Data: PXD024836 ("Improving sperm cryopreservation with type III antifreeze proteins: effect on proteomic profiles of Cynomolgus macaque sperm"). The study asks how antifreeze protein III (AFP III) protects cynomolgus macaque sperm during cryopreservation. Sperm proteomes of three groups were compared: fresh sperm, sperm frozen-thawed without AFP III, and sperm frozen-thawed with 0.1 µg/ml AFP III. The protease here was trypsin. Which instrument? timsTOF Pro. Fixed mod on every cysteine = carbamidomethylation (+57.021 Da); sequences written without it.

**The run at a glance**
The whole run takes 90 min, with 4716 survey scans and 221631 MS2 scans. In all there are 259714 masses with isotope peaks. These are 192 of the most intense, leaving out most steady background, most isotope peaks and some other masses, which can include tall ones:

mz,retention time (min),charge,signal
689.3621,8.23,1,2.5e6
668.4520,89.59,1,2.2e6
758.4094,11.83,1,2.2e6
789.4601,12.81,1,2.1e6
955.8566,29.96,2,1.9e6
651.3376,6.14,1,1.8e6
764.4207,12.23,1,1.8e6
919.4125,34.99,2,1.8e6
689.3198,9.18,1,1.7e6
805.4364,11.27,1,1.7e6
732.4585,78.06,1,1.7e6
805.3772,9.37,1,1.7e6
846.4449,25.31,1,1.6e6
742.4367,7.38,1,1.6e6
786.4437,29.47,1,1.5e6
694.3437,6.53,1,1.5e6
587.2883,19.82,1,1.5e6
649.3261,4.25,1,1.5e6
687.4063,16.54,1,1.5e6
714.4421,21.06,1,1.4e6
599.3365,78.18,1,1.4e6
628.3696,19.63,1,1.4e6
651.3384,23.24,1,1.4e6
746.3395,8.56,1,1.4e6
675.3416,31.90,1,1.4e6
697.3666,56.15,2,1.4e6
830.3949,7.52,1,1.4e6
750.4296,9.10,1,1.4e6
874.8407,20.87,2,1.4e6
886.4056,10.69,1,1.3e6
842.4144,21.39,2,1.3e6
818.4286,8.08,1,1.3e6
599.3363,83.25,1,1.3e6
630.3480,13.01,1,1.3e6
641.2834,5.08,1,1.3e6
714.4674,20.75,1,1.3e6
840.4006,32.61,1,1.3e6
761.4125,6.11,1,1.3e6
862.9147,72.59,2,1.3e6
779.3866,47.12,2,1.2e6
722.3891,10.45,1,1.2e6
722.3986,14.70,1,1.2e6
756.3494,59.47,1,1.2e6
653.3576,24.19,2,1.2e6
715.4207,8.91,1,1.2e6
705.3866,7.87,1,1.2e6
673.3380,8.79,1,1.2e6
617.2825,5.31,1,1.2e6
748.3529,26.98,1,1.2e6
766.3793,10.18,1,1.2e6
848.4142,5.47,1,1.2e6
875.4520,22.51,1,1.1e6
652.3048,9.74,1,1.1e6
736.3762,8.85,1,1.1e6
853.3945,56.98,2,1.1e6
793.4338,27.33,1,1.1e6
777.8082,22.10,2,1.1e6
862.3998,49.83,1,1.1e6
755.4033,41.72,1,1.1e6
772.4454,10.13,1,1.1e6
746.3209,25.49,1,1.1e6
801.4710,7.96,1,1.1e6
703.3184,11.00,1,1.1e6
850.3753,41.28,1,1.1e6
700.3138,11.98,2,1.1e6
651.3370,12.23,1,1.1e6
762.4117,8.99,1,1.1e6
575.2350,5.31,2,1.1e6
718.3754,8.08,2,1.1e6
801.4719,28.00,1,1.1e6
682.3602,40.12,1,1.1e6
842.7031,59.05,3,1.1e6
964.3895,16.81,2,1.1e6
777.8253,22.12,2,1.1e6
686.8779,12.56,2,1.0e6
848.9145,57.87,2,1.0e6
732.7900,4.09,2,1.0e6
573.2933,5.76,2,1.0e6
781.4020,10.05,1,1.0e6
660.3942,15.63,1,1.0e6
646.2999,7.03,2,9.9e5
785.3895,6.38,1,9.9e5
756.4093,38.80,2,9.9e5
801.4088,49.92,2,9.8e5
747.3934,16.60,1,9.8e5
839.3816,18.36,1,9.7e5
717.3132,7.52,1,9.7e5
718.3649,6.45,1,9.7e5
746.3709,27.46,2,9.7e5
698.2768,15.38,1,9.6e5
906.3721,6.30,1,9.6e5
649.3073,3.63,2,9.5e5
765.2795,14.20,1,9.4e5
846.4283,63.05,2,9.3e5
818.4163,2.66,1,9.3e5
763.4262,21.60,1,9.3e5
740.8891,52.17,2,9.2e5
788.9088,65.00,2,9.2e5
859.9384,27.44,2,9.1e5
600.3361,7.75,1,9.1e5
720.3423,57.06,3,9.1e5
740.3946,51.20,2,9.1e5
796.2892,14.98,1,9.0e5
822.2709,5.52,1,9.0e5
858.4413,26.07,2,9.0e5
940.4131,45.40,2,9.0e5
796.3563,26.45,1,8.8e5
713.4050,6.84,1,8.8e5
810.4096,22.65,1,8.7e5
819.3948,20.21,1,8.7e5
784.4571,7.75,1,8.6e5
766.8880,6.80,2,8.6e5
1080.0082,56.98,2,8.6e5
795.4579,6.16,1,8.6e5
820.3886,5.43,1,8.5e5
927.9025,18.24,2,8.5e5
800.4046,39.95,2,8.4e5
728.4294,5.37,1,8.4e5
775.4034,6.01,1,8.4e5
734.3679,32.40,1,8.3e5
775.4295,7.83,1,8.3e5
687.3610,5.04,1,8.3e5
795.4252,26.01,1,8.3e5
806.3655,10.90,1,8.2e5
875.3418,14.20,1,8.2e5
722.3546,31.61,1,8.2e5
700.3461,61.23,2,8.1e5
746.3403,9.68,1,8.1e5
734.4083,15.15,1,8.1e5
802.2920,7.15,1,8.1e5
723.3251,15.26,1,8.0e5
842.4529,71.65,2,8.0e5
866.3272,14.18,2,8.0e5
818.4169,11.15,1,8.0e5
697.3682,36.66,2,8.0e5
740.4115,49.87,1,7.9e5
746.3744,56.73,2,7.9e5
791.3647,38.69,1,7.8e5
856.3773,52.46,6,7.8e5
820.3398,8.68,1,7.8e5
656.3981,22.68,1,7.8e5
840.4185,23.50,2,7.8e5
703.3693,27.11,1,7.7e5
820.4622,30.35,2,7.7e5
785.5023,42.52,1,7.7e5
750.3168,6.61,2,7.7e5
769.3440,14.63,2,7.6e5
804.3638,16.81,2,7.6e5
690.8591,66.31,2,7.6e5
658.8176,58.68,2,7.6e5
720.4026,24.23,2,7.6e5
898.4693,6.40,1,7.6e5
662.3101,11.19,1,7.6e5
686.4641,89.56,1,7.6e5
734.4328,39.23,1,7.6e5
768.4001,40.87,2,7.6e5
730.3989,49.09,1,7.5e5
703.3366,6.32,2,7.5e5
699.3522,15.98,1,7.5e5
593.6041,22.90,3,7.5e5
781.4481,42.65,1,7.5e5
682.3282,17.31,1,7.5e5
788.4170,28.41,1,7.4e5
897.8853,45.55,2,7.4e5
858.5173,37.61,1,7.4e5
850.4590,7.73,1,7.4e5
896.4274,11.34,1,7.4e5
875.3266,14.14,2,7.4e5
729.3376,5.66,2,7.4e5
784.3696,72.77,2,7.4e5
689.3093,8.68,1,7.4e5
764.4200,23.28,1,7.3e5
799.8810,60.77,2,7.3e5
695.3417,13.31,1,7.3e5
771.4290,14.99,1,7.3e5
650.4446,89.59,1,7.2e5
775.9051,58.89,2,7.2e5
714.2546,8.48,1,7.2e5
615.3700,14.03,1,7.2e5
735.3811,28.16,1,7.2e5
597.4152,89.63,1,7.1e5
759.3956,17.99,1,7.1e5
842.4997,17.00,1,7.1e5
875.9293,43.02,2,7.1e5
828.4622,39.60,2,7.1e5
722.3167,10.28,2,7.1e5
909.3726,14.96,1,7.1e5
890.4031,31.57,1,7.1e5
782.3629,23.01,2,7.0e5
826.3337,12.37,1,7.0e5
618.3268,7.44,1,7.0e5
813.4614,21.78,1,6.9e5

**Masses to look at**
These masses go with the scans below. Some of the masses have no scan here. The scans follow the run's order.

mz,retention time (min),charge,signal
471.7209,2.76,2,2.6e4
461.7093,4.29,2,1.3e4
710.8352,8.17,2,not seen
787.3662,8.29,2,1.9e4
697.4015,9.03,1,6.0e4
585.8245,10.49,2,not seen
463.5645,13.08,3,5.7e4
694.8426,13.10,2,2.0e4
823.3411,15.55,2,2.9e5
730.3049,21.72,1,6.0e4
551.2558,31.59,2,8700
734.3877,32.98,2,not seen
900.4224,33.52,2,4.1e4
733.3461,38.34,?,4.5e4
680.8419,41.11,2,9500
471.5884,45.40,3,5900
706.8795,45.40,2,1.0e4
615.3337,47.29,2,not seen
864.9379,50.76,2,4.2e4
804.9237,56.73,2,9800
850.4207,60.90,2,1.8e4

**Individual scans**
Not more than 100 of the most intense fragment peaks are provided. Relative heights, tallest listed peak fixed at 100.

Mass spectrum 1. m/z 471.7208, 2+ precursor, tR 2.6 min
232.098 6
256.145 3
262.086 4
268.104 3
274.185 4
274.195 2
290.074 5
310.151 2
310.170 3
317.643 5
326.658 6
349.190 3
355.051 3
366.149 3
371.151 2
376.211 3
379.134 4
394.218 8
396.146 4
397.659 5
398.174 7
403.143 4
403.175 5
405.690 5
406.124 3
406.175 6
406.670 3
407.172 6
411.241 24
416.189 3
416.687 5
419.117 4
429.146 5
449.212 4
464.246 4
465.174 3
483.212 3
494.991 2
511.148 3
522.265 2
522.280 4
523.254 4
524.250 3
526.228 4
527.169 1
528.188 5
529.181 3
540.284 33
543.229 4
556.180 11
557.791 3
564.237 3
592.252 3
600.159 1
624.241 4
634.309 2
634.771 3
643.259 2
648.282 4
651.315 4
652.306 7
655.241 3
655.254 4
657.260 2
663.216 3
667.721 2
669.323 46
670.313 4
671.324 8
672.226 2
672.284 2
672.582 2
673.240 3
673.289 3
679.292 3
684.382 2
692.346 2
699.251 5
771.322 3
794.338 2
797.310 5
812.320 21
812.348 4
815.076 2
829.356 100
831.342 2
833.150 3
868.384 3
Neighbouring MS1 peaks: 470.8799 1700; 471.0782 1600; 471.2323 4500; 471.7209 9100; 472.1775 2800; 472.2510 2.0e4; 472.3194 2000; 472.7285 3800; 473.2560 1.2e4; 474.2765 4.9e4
ID: ICEEHVR
Certainty: confident, 99%
Matched peaks: y2 (274.185) | y5-NH3++ (326.658) | y3-NH3 (394.218) | int EEH (396.146) | y6-H2O++ (406.175) | y6-NH3++ (406.670) | y3 (411.241) | int CEE (419.117) | y4-H2O (522.280) | y4-NH3 (523.254) | y4 (540.284) | int CEEH (556.180) | y5-H2O (651.315) | y5-NH3 (652.306) | y5 (669.323) | y6-NH3 (812.320) | y6 (829.356)

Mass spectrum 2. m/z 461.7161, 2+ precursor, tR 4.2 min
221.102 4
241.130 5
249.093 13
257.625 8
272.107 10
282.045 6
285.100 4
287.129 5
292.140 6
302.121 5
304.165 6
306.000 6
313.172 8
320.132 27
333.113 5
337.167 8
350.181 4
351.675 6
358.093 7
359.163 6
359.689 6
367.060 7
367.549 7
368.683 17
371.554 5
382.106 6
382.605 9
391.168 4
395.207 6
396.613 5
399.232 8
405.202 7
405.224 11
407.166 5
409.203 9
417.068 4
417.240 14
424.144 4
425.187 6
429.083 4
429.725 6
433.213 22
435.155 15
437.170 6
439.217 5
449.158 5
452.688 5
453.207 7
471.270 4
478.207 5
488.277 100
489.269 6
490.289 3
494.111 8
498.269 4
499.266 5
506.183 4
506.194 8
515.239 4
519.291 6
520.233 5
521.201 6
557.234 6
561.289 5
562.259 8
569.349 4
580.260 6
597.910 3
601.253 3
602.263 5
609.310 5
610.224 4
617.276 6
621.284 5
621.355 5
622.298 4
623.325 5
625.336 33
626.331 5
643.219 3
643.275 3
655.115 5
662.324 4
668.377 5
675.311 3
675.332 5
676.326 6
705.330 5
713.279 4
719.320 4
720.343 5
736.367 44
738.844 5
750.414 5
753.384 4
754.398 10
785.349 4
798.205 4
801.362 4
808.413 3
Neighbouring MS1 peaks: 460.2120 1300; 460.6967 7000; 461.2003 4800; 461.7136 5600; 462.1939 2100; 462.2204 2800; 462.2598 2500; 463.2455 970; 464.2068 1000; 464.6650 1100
ID: DAQ(-17.03)HALER
Certainty: tentative, 55%
Matched peaks: y2-NH3 (287.129) | y5-H2O++ (304.165) | y5++ (313.172) | int AQ(-17.03)H (320.132) | y6++ (368.683) | int AQ(-17.03)HA (391.168) | y3-H2O (399.232) | a4 (407.166) | y3 (417.240) | int Q(-17.03)HAL (433.213) | b4 (435.155) | precursor-NH3++ (453.207) | y4 (488.277) | b5 (506.194) | y5 (625.336) | y6 (736.367)

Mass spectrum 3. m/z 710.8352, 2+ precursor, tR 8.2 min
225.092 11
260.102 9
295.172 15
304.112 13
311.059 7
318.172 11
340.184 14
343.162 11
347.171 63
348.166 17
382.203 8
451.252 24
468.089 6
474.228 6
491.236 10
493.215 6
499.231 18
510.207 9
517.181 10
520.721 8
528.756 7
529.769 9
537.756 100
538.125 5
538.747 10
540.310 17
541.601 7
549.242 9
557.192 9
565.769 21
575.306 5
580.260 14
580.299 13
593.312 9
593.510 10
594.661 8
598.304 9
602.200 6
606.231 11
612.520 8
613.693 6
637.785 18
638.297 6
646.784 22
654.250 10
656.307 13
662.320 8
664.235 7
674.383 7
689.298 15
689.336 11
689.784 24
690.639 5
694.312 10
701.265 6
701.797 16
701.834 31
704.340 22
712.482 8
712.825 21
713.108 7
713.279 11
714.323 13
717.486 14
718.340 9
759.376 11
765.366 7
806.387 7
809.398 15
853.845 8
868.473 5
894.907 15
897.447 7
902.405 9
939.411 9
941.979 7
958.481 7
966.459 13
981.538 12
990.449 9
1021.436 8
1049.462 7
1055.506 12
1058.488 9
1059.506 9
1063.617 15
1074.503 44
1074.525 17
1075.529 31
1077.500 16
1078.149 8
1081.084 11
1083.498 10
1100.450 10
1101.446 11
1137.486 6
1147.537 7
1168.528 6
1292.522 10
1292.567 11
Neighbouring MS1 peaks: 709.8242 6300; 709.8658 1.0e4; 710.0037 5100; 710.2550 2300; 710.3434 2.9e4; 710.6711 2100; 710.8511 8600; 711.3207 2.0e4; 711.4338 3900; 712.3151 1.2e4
ID: unidentified

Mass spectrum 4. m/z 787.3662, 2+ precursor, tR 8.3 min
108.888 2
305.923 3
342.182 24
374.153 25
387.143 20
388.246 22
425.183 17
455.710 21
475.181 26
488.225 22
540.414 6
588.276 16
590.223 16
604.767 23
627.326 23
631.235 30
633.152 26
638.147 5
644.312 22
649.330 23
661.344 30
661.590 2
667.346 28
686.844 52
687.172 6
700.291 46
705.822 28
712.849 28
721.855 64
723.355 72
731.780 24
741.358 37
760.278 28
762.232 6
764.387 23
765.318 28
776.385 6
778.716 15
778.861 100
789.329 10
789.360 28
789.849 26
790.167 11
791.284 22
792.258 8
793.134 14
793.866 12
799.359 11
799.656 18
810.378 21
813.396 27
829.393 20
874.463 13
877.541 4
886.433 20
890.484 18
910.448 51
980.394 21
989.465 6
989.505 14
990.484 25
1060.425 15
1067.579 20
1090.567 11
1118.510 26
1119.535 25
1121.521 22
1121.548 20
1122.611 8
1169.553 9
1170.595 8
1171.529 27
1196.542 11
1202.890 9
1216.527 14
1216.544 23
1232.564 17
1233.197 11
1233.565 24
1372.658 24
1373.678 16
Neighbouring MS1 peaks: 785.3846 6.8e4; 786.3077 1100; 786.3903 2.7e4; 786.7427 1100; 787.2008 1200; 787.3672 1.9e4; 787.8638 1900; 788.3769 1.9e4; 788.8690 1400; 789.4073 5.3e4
ID: MPLNEDVNKQEEK
Certainty: confident, 99%
Matched peaks: b3 (342.182) | y5 (661.344) | b6 (700.291) | y12-H2O++ (712.849) | y12++ (721.855) | precursor-NH3++ (778.861) | b7 (799.359) | y7 (874.463) | b10 (1169.553) | y10 (1232.564) | y10 13C (1233.565)

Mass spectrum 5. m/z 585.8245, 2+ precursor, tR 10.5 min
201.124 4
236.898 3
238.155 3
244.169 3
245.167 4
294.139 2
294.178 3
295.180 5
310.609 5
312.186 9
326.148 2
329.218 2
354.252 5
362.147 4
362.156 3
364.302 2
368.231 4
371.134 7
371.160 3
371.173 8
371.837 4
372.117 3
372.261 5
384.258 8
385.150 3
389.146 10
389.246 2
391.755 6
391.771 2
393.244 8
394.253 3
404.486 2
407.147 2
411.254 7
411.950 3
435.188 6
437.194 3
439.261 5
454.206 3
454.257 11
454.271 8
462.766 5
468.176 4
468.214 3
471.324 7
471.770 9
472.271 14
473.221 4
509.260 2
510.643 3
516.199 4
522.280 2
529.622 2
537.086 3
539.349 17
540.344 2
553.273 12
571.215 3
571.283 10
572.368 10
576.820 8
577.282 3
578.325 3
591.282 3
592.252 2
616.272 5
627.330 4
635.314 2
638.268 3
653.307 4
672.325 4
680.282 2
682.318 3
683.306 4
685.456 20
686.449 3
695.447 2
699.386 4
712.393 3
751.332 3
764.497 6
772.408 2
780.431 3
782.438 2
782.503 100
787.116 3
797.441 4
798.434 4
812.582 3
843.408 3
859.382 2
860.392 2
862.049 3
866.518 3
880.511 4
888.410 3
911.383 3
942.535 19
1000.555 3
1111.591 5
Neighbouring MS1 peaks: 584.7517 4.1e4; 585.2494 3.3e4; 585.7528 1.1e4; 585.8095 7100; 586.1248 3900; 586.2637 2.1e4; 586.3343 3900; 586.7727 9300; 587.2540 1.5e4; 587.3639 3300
ID: EVCPLTVKPK
Certainty: confident, 99%
Matched peaks: a2 (201.124) | int PLT-H2O (294.178) | int PLT (312.186) | int TVK (329.218) | b3-H2O (371.134) | int CPL (371.173) | y3 (372.261) | b3 (389.146) | y7++ (391.755) | int PLTV (411.254) | y8-H2O++ (462.766) | y4 (471.324) | y8++ (471.770) | int PLTVK (539.349) | y5 (572.368) | precursor-H2O++ (576.820) | b6-H2O (682.318) | y6 (685.456) | y7-H2O (764.497) | y7 (782.503) | y8 (942.535)

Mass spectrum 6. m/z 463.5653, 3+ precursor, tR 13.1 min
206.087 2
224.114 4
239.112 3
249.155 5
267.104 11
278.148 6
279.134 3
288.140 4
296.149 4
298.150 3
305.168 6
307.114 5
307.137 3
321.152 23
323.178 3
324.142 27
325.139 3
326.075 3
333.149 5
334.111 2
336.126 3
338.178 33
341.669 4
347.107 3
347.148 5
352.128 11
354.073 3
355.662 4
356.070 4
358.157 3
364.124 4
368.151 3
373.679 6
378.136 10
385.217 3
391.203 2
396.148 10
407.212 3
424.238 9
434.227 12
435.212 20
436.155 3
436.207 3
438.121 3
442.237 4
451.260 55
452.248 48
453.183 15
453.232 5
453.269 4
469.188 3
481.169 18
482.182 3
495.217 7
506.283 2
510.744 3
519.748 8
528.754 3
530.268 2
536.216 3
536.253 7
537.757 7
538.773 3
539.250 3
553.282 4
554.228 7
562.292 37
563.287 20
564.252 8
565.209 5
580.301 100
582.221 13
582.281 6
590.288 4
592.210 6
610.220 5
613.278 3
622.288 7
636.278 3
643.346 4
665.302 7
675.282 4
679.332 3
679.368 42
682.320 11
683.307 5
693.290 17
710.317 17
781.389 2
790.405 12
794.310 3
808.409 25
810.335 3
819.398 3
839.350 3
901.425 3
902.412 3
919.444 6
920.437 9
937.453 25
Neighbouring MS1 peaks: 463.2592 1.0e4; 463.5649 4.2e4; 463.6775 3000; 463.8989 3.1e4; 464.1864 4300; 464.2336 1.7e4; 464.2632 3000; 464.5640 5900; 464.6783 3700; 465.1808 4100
ID: KWHEEVEIYR
Certainty: confident, 99%
Matched peaks: int HE-CO (239.112) | int HE (267.104) | int WH-CO (296.149) | b2-NH3 (298.150) | y2-NH3 (321.152) | int WH (324.142) | y2 (338.178) | b5-NH3++ (347.148) | b5++ (355.662) | int EEV (358.157) | int HEE-H2O (378.136) | int HEE (396.148) | a3 (424.238) | b3-H2O (434.227) | b3-NH3 (435.212) | y3 (451.260) | int WHE (453.183) | y8-H2O++ (528.754) | y8++ (537.757) | y4-H2O (562.292) | b4-NH3 (564.252) | y4 (580.301) | int WHEE (582.221) | y9-NH3++ (622.288) | y5 (679.368) | a5 (682.320) | b5-NH3 (693.290) | b5 (710.317) | y6-H2O (790.405) | y6 (808.409) | y7-H2O (919.444) | y7 (937.453)

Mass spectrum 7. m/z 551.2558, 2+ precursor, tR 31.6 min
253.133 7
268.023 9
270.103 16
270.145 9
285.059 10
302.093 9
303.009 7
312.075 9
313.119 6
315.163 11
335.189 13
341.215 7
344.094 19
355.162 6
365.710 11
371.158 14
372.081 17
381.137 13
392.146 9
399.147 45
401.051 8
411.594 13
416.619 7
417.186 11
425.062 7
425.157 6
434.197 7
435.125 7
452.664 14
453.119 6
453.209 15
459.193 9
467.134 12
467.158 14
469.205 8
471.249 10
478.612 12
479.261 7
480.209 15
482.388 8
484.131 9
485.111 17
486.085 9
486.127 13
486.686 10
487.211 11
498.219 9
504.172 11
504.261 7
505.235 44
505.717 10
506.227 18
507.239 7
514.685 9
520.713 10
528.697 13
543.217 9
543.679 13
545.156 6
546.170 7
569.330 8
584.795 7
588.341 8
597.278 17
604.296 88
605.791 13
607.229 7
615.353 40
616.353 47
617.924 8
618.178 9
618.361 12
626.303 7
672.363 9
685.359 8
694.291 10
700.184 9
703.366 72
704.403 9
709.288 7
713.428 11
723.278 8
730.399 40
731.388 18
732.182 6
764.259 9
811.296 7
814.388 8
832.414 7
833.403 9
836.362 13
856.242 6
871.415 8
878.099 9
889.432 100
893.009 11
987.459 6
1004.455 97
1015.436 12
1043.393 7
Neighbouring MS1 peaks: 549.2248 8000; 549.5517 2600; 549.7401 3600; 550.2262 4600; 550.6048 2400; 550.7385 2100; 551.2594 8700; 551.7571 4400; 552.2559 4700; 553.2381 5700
ID: PDGEVVGDSAR
Certainty: confident, 99%
Matched peaks: b3 (270.103) | int DGE (302.093) | b4-H2O (381.137) | b4 (399.147) | b5-H2O (480.209) | b5 (498.219) | y5 (505.235) | b6 (597.278) | y6 (604.296) | y7-H2O (685.359) | y7 (703.366) | y8-H2O (814.388) | y8 (832.414) | y9-H2O (871.415) | y9 (889.432) | y10 (1004.455)

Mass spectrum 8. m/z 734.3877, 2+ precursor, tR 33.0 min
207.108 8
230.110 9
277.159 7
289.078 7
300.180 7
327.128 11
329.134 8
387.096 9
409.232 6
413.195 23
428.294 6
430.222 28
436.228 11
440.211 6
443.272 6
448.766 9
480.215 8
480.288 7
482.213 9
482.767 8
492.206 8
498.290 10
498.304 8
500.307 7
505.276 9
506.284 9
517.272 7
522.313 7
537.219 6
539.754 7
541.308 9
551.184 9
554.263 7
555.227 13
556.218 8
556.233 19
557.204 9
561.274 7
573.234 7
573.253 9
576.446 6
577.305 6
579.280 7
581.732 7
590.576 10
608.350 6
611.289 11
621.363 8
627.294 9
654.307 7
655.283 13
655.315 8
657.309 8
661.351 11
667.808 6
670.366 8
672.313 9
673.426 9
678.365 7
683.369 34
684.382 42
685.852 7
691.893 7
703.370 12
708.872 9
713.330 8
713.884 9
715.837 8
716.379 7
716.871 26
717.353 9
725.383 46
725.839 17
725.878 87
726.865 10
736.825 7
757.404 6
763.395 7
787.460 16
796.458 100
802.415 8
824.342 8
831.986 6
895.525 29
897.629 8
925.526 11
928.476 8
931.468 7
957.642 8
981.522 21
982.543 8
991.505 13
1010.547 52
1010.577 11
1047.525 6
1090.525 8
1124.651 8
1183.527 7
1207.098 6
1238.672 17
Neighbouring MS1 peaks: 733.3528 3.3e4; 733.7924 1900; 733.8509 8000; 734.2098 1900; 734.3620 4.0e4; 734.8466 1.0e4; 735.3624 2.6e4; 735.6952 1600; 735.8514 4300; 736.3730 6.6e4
ID: QTDIDVLGQHLTK
Certainty: confident, 99%
Matched peaks: b2 (230.110) | b3-H2O (327.128) | int LGQH (436.228) | b4-H2O (440.211) | y4-H2O (480.288) | y4 (498.304) | b5-NH3 (556.218) | b5 (573.253) | y5-H2O (608.350) | b6-H2O (654.307) | b6-NH3 (655.283) | b12++ (661.351) | y12++ (670.366) | b6 (672.313) | precursor-H2O++ (725.383) | precursor-NH3++ (725.878) | y7 (796.458) | y8 (895.525) | y9 (1010.577) | b10-NH3 (1090.525) | y11 (1238.672)

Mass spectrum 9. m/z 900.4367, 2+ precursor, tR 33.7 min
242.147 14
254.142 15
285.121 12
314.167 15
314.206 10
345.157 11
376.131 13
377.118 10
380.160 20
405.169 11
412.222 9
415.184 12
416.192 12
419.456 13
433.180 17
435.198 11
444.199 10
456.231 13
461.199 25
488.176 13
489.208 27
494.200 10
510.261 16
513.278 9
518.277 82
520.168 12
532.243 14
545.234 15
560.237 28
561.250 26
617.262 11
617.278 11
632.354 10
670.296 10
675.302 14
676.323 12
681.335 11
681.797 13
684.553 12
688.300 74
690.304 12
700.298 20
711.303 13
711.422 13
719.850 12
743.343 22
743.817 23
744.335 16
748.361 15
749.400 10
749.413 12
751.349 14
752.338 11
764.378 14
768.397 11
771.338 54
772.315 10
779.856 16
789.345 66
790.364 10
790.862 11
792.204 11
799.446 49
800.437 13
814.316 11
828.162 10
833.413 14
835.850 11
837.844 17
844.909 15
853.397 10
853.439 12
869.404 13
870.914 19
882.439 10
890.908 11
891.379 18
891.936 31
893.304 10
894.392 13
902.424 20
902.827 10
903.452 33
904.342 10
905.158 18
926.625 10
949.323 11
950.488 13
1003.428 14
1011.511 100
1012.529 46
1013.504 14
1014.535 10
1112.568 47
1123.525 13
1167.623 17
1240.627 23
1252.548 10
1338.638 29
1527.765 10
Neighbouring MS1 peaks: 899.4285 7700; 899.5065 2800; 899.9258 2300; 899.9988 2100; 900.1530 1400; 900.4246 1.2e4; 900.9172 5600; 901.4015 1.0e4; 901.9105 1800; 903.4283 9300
ID: LCASGAGATPDPAIEEIK
Certainty: fairly confident, 90%
Matched peaks: int AIE (314.167) | b3 (345.157) | b5 (489.208) | y4 (518.277) | b6 (560.237) | b7 (617.262) | b8-H2O (670.296) | b8 (688.300) | y15-NH3++ (719.850) | b9-H2O (771.338) | b9 (789.345) | y7 (799.446) | y9 (1011.511) | y10 (1112.568) | y12 (1240.627)

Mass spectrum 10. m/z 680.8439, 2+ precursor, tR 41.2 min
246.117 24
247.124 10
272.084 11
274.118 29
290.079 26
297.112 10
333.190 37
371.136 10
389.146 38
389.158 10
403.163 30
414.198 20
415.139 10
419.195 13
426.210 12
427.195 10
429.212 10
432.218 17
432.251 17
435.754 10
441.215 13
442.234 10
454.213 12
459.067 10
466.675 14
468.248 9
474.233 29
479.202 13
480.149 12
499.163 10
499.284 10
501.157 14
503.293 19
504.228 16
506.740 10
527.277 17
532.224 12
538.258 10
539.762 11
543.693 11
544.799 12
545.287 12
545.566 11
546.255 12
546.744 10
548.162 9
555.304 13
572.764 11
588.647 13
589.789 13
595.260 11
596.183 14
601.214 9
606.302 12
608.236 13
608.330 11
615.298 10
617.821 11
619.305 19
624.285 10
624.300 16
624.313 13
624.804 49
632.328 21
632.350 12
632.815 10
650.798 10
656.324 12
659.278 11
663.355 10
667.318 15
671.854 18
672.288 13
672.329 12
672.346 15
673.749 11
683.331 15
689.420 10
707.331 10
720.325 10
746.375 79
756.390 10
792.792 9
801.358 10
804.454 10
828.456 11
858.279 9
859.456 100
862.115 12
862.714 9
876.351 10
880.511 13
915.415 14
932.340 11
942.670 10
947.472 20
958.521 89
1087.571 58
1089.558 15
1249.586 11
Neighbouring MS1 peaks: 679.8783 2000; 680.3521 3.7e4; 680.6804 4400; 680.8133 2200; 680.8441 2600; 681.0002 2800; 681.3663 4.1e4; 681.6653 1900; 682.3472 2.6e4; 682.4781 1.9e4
ID: ICEVINEAVWK
Certainty: confident, 99%
Matched peaks: b2 (274.118) | y2 (333.190) | int CEV-H2O (371.136) | int CEV (389.146) | b3 (403.163) | int NEAV (414.198) | y3 (432.251) | y4 (503.293) | y10-H2O++ (615.298) | y10++ (624.313) | y5 (632.350) | precursor-H2O++ (671.854) | precursor-NH3++ (672.329) | y6 (746.375) | y7 (859.456) | y8 (958.521) | y9 (1087.571)

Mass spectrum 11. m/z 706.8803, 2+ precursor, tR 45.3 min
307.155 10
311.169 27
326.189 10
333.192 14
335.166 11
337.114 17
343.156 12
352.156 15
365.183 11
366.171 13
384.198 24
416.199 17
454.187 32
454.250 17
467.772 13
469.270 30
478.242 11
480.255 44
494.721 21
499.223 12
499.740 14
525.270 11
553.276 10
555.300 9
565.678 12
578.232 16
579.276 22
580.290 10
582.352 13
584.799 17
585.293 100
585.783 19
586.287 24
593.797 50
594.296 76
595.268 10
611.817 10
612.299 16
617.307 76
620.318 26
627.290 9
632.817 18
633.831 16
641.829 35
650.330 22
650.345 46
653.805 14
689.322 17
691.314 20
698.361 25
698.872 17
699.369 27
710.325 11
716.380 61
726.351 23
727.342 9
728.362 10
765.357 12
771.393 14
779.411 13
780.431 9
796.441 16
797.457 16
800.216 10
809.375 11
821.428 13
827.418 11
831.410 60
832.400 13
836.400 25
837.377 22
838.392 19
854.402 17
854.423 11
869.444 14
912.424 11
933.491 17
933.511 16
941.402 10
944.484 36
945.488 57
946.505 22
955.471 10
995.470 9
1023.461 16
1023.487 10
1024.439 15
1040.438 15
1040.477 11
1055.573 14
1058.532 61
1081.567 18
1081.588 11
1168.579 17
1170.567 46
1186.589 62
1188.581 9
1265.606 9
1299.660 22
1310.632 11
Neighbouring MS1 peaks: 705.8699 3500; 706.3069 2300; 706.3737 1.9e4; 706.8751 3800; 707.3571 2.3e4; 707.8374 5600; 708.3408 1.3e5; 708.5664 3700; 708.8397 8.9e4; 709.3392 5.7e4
ID: IIQNLDVHFWK
Certainty: confident, 99%
Matched peaks: y2 (333.192) | int NLD (343.156) | int DVH (352.156) | int VHF (384.198) | y6++ (416.199) | b4 (469.270) | y3 (480.255) | int DVHF (499.223) | b5 (582.352) | y9-H2O++ (584.799) | y9-NH3++ (585.293) | y9++ (593.797) | y4 (617.307) | b10++ (633.831) | y10-NH3++ (641.829) | y10++ (650.345) | precursor-NH3++ (698.361) | y5-NH3 (699.369) | y5 (716.380) | b7-NH3 (779.411) | b7 (796.441) | y6 (831.410) | b8 (933.511) | y7 (944.484) | y8 (1058.532) | y9-H2O (1168.579) | y9 (1186.589) | y10 (1299.660)

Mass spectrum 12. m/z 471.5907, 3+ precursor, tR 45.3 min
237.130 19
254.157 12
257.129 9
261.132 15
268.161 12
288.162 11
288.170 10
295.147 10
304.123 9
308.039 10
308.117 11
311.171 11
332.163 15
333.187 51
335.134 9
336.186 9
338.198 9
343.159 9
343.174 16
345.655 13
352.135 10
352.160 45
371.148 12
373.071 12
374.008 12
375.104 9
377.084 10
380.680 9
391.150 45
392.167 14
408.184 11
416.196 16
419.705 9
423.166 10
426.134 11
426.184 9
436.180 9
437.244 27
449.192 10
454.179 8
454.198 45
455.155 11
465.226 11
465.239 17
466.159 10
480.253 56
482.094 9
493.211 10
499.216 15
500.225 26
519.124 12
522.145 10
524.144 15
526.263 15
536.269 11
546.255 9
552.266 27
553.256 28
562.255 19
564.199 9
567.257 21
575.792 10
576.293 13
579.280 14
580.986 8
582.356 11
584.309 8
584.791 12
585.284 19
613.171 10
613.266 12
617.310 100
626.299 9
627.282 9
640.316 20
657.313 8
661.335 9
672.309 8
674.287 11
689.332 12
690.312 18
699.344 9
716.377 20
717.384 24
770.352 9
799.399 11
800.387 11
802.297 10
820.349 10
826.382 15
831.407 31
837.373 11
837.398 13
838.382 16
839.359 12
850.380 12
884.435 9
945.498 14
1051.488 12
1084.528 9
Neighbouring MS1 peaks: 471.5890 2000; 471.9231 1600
The same neutral mass as scan 11, in a different charge state and at about the same time. Recurring here: scan 11's b5, y2, y3, y4, y5 and y6.
ID: IIQNLDVHFWK
Certainty: confident, 98%
Matched peaks: y2 (333.187) | b3-NH3 (338.198) | y3 (480.253) | b5 (582.356) | y9-H2O++ (584.791) | y9-NH3++ (585.284) | y4 (617.310) | y5-NH3 (699.344) | y5 (716.377) | y6 (831.407)

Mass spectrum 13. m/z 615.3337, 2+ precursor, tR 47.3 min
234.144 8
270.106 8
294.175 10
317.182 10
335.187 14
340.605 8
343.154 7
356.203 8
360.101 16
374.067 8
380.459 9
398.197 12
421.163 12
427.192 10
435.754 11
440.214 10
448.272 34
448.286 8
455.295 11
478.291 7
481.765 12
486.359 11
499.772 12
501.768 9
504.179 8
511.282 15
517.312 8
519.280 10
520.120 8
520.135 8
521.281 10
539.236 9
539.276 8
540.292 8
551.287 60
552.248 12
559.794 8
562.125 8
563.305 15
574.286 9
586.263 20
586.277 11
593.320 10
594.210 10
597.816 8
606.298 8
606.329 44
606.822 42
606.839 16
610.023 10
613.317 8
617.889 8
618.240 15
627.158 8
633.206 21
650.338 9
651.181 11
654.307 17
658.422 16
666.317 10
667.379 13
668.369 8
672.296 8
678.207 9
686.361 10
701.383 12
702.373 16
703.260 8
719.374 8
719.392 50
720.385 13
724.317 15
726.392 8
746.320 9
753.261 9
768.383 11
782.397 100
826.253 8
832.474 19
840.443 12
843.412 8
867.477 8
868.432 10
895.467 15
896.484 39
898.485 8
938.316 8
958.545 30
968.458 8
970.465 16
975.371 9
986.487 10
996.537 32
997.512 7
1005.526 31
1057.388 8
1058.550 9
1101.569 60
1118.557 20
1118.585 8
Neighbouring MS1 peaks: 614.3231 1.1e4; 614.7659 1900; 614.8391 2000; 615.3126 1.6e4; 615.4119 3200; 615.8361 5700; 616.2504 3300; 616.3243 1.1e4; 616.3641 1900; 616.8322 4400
ID: KPGDLGVDLTSK
Certainty: confident, 99%
Matched peaks: y2 (234.144) | int PGD (270.106) | y3-H2O (317.182) | y3 (335.187) | b4 (398.197) | y4 (448.272) | b5 (511.282) | int PGDLGV (539.276) | y11++ (551.287) | y5 (563.305) | precursor-H2O++ (606.329) | precursor-NH3++ (606.822) | b7-NH3 (650.338) | b7 (667.379) | y7-H2O (701.383) | y7-NH3 (702.373) | y7 (719.392) | b8 (782.397) | y8 (832.474) | b9 (895.467) | b10 (996.537) | y11 (1101.569)

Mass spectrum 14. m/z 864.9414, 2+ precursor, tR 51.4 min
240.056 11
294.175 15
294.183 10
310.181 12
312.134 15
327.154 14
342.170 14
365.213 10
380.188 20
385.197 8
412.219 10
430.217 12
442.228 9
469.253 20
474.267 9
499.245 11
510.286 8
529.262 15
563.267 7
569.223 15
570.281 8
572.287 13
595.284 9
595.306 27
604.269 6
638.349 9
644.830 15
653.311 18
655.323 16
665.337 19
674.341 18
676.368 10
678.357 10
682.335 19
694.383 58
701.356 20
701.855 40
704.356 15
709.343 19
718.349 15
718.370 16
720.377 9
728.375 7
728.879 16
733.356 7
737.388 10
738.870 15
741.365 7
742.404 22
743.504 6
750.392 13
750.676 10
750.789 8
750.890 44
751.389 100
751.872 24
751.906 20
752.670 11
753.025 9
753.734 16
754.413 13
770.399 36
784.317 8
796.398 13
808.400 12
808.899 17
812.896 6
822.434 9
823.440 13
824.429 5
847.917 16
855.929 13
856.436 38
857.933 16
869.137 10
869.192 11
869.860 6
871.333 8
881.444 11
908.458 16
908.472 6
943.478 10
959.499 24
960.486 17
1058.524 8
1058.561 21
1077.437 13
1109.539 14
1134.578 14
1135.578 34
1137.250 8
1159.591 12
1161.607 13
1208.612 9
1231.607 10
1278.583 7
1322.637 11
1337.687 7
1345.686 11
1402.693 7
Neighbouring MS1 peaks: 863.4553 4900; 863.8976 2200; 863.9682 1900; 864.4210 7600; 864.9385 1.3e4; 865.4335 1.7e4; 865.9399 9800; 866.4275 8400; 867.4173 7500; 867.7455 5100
ID: LDVGGGATVHQVTEAFK
Certainty: confident, 99%
Matched peaks: y2 (294.183) | b3-H2O (310.181) | y3 (365.213) | b5 (442.228) | b6 (499.245) | b7 (570.281) | y5 (595.306) | b8-H2O (653.311) | b14-NH3++ (674.341) | y6-H2O (676.368) | y6 (694.383) | y14++ (701.356) | b15-H2O++ (709.343) | b15++ (718.370) | a9 (742.404) | y15++ (750.890) | b9 (770.399) | y16++ (808.400) | y16++ 13C (808.899) | y7 (822.434) | precursor-H2O++ (855.929) | precursor-NH3++ (856.436) | y8 (959.499) | y9 (1058.561) | b12 (1134.578) | y10 (1159.591)

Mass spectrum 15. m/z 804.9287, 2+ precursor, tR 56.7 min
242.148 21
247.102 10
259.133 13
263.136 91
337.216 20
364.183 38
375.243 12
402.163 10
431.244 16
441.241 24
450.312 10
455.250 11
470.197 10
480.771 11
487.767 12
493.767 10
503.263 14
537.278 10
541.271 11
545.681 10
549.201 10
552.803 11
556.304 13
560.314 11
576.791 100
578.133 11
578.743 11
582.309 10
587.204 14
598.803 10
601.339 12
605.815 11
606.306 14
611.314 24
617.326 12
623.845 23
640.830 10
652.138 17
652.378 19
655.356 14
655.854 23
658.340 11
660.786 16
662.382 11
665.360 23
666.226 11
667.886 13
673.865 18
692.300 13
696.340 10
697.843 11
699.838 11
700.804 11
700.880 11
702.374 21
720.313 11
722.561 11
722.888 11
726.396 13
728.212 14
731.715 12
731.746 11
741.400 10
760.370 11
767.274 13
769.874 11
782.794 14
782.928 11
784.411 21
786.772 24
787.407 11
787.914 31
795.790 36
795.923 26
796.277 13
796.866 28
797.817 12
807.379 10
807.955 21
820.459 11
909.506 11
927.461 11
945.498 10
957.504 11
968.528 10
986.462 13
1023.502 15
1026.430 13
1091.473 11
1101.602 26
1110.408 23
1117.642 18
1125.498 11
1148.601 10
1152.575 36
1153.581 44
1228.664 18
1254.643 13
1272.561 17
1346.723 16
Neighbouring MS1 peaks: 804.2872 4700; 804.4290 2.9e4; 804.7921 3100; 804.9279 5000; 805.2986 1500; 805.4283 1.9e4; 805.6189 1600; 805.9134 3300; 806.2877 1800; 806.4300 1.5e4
ID: QLILTNHSPIQTPF
Certainty: confident, 98%
Matched peaks: b2 (242.148) | y2 (263.136) | b3-H2O (337.216) | y3 (364.183) | b9-H2O++ (493.767) | b12-NH3++ (665.360) | b12++ (673.865) | y6 (702.374) | precursor-H2O++ (795.923) | b7 (820.459) | b10 (1117.642) | b11-NH3 (1228.664) | y11 (1254.643) | b12 (1346.723)

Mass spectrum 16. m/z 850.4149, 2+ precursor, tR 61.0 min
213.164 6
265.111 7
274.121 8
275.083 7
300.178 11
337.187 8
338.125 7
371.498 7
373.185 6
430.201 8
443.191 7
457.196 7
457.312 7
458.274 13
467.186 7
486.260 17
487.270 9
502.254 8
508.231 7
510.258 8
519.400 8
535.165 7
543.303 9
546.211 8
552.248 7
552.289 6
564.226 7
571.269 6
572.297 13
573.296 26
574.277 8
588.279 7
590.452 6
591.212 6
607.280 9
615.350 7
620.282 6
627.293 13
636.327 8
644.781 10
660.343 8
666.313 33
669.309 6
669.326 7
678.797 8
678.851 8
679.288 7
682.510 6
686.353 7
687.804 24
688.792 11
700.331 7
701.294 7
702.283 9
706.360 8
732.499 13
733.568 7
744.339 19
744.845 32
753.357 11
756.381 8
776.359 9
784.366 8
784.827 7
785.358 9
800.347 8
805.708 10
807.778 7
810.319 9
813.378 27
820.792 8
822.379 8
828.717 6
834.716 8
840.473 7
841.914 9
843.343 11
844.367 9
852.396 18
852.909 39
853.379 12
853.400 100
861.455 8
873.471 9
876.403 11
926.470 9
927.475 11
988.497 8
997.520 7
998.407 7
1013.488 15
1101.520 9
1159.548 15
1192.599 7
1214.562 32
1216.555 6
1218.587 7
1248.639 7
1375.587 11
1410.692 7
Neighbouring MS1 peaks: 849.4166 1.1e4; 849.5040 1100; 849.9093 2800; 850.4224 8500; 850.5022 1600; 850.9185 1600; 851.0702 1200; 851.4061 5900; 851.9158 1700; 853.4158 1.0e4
ID: VLLCGGSSLFTGFEGR
Certainty: confident, 99%
Matched peaks: a4 (458.274) | b4 (486.260) | b5 (543.303) | y6 (666.313) | b7-H2O (669.326) | y13-H2O++ (678.797) | y13-NH3++ (679.288) | y13++ (687.804) | y14++ (744.339) | y14++ 13C (744.845) | b8-H2O (756.381) | y7 (813.378) | precursor-NH3++ (841.914) | y8 (926.470) | y9 (1013.488) | b12 (1192.599) | y12 (1214.562)

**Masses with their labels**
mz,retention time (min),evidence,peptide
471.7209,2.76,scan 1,ICEEHVR
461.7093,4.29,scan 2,DAQ(-17.03)HALER (uncertain)
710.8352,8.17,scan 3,unassigned
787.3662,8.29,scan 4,MPLNEDVNKQEEK
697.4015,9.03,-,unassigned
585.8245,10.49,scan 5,EVCPLTVKPK
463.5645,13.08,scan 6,KWHEEVEIYR
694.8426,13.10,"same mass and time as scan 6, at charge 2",KWHEEVEIYR
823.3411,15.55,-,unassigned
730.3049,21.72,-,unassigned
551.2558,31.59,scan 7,PDGEVVGDSAR
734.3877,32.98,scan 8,QTDIDVLGQHLTK
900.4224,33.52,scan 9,LCASGAGATPDPAIEEIK
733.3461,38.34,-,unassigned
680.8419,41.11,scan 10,ICEVINEAVWK
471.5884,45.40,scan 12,IIQNLDVHFWK
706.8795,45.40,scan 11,IIQNLDVHFWK
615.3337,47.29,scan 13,KPGDLGVDLTSK
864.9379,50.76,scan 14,LDVGGGATVHQVTEAFK
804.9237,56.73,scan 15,QLILTNHSPIQTPF
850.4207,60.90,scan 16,VLLCGGSSLFTGFEGR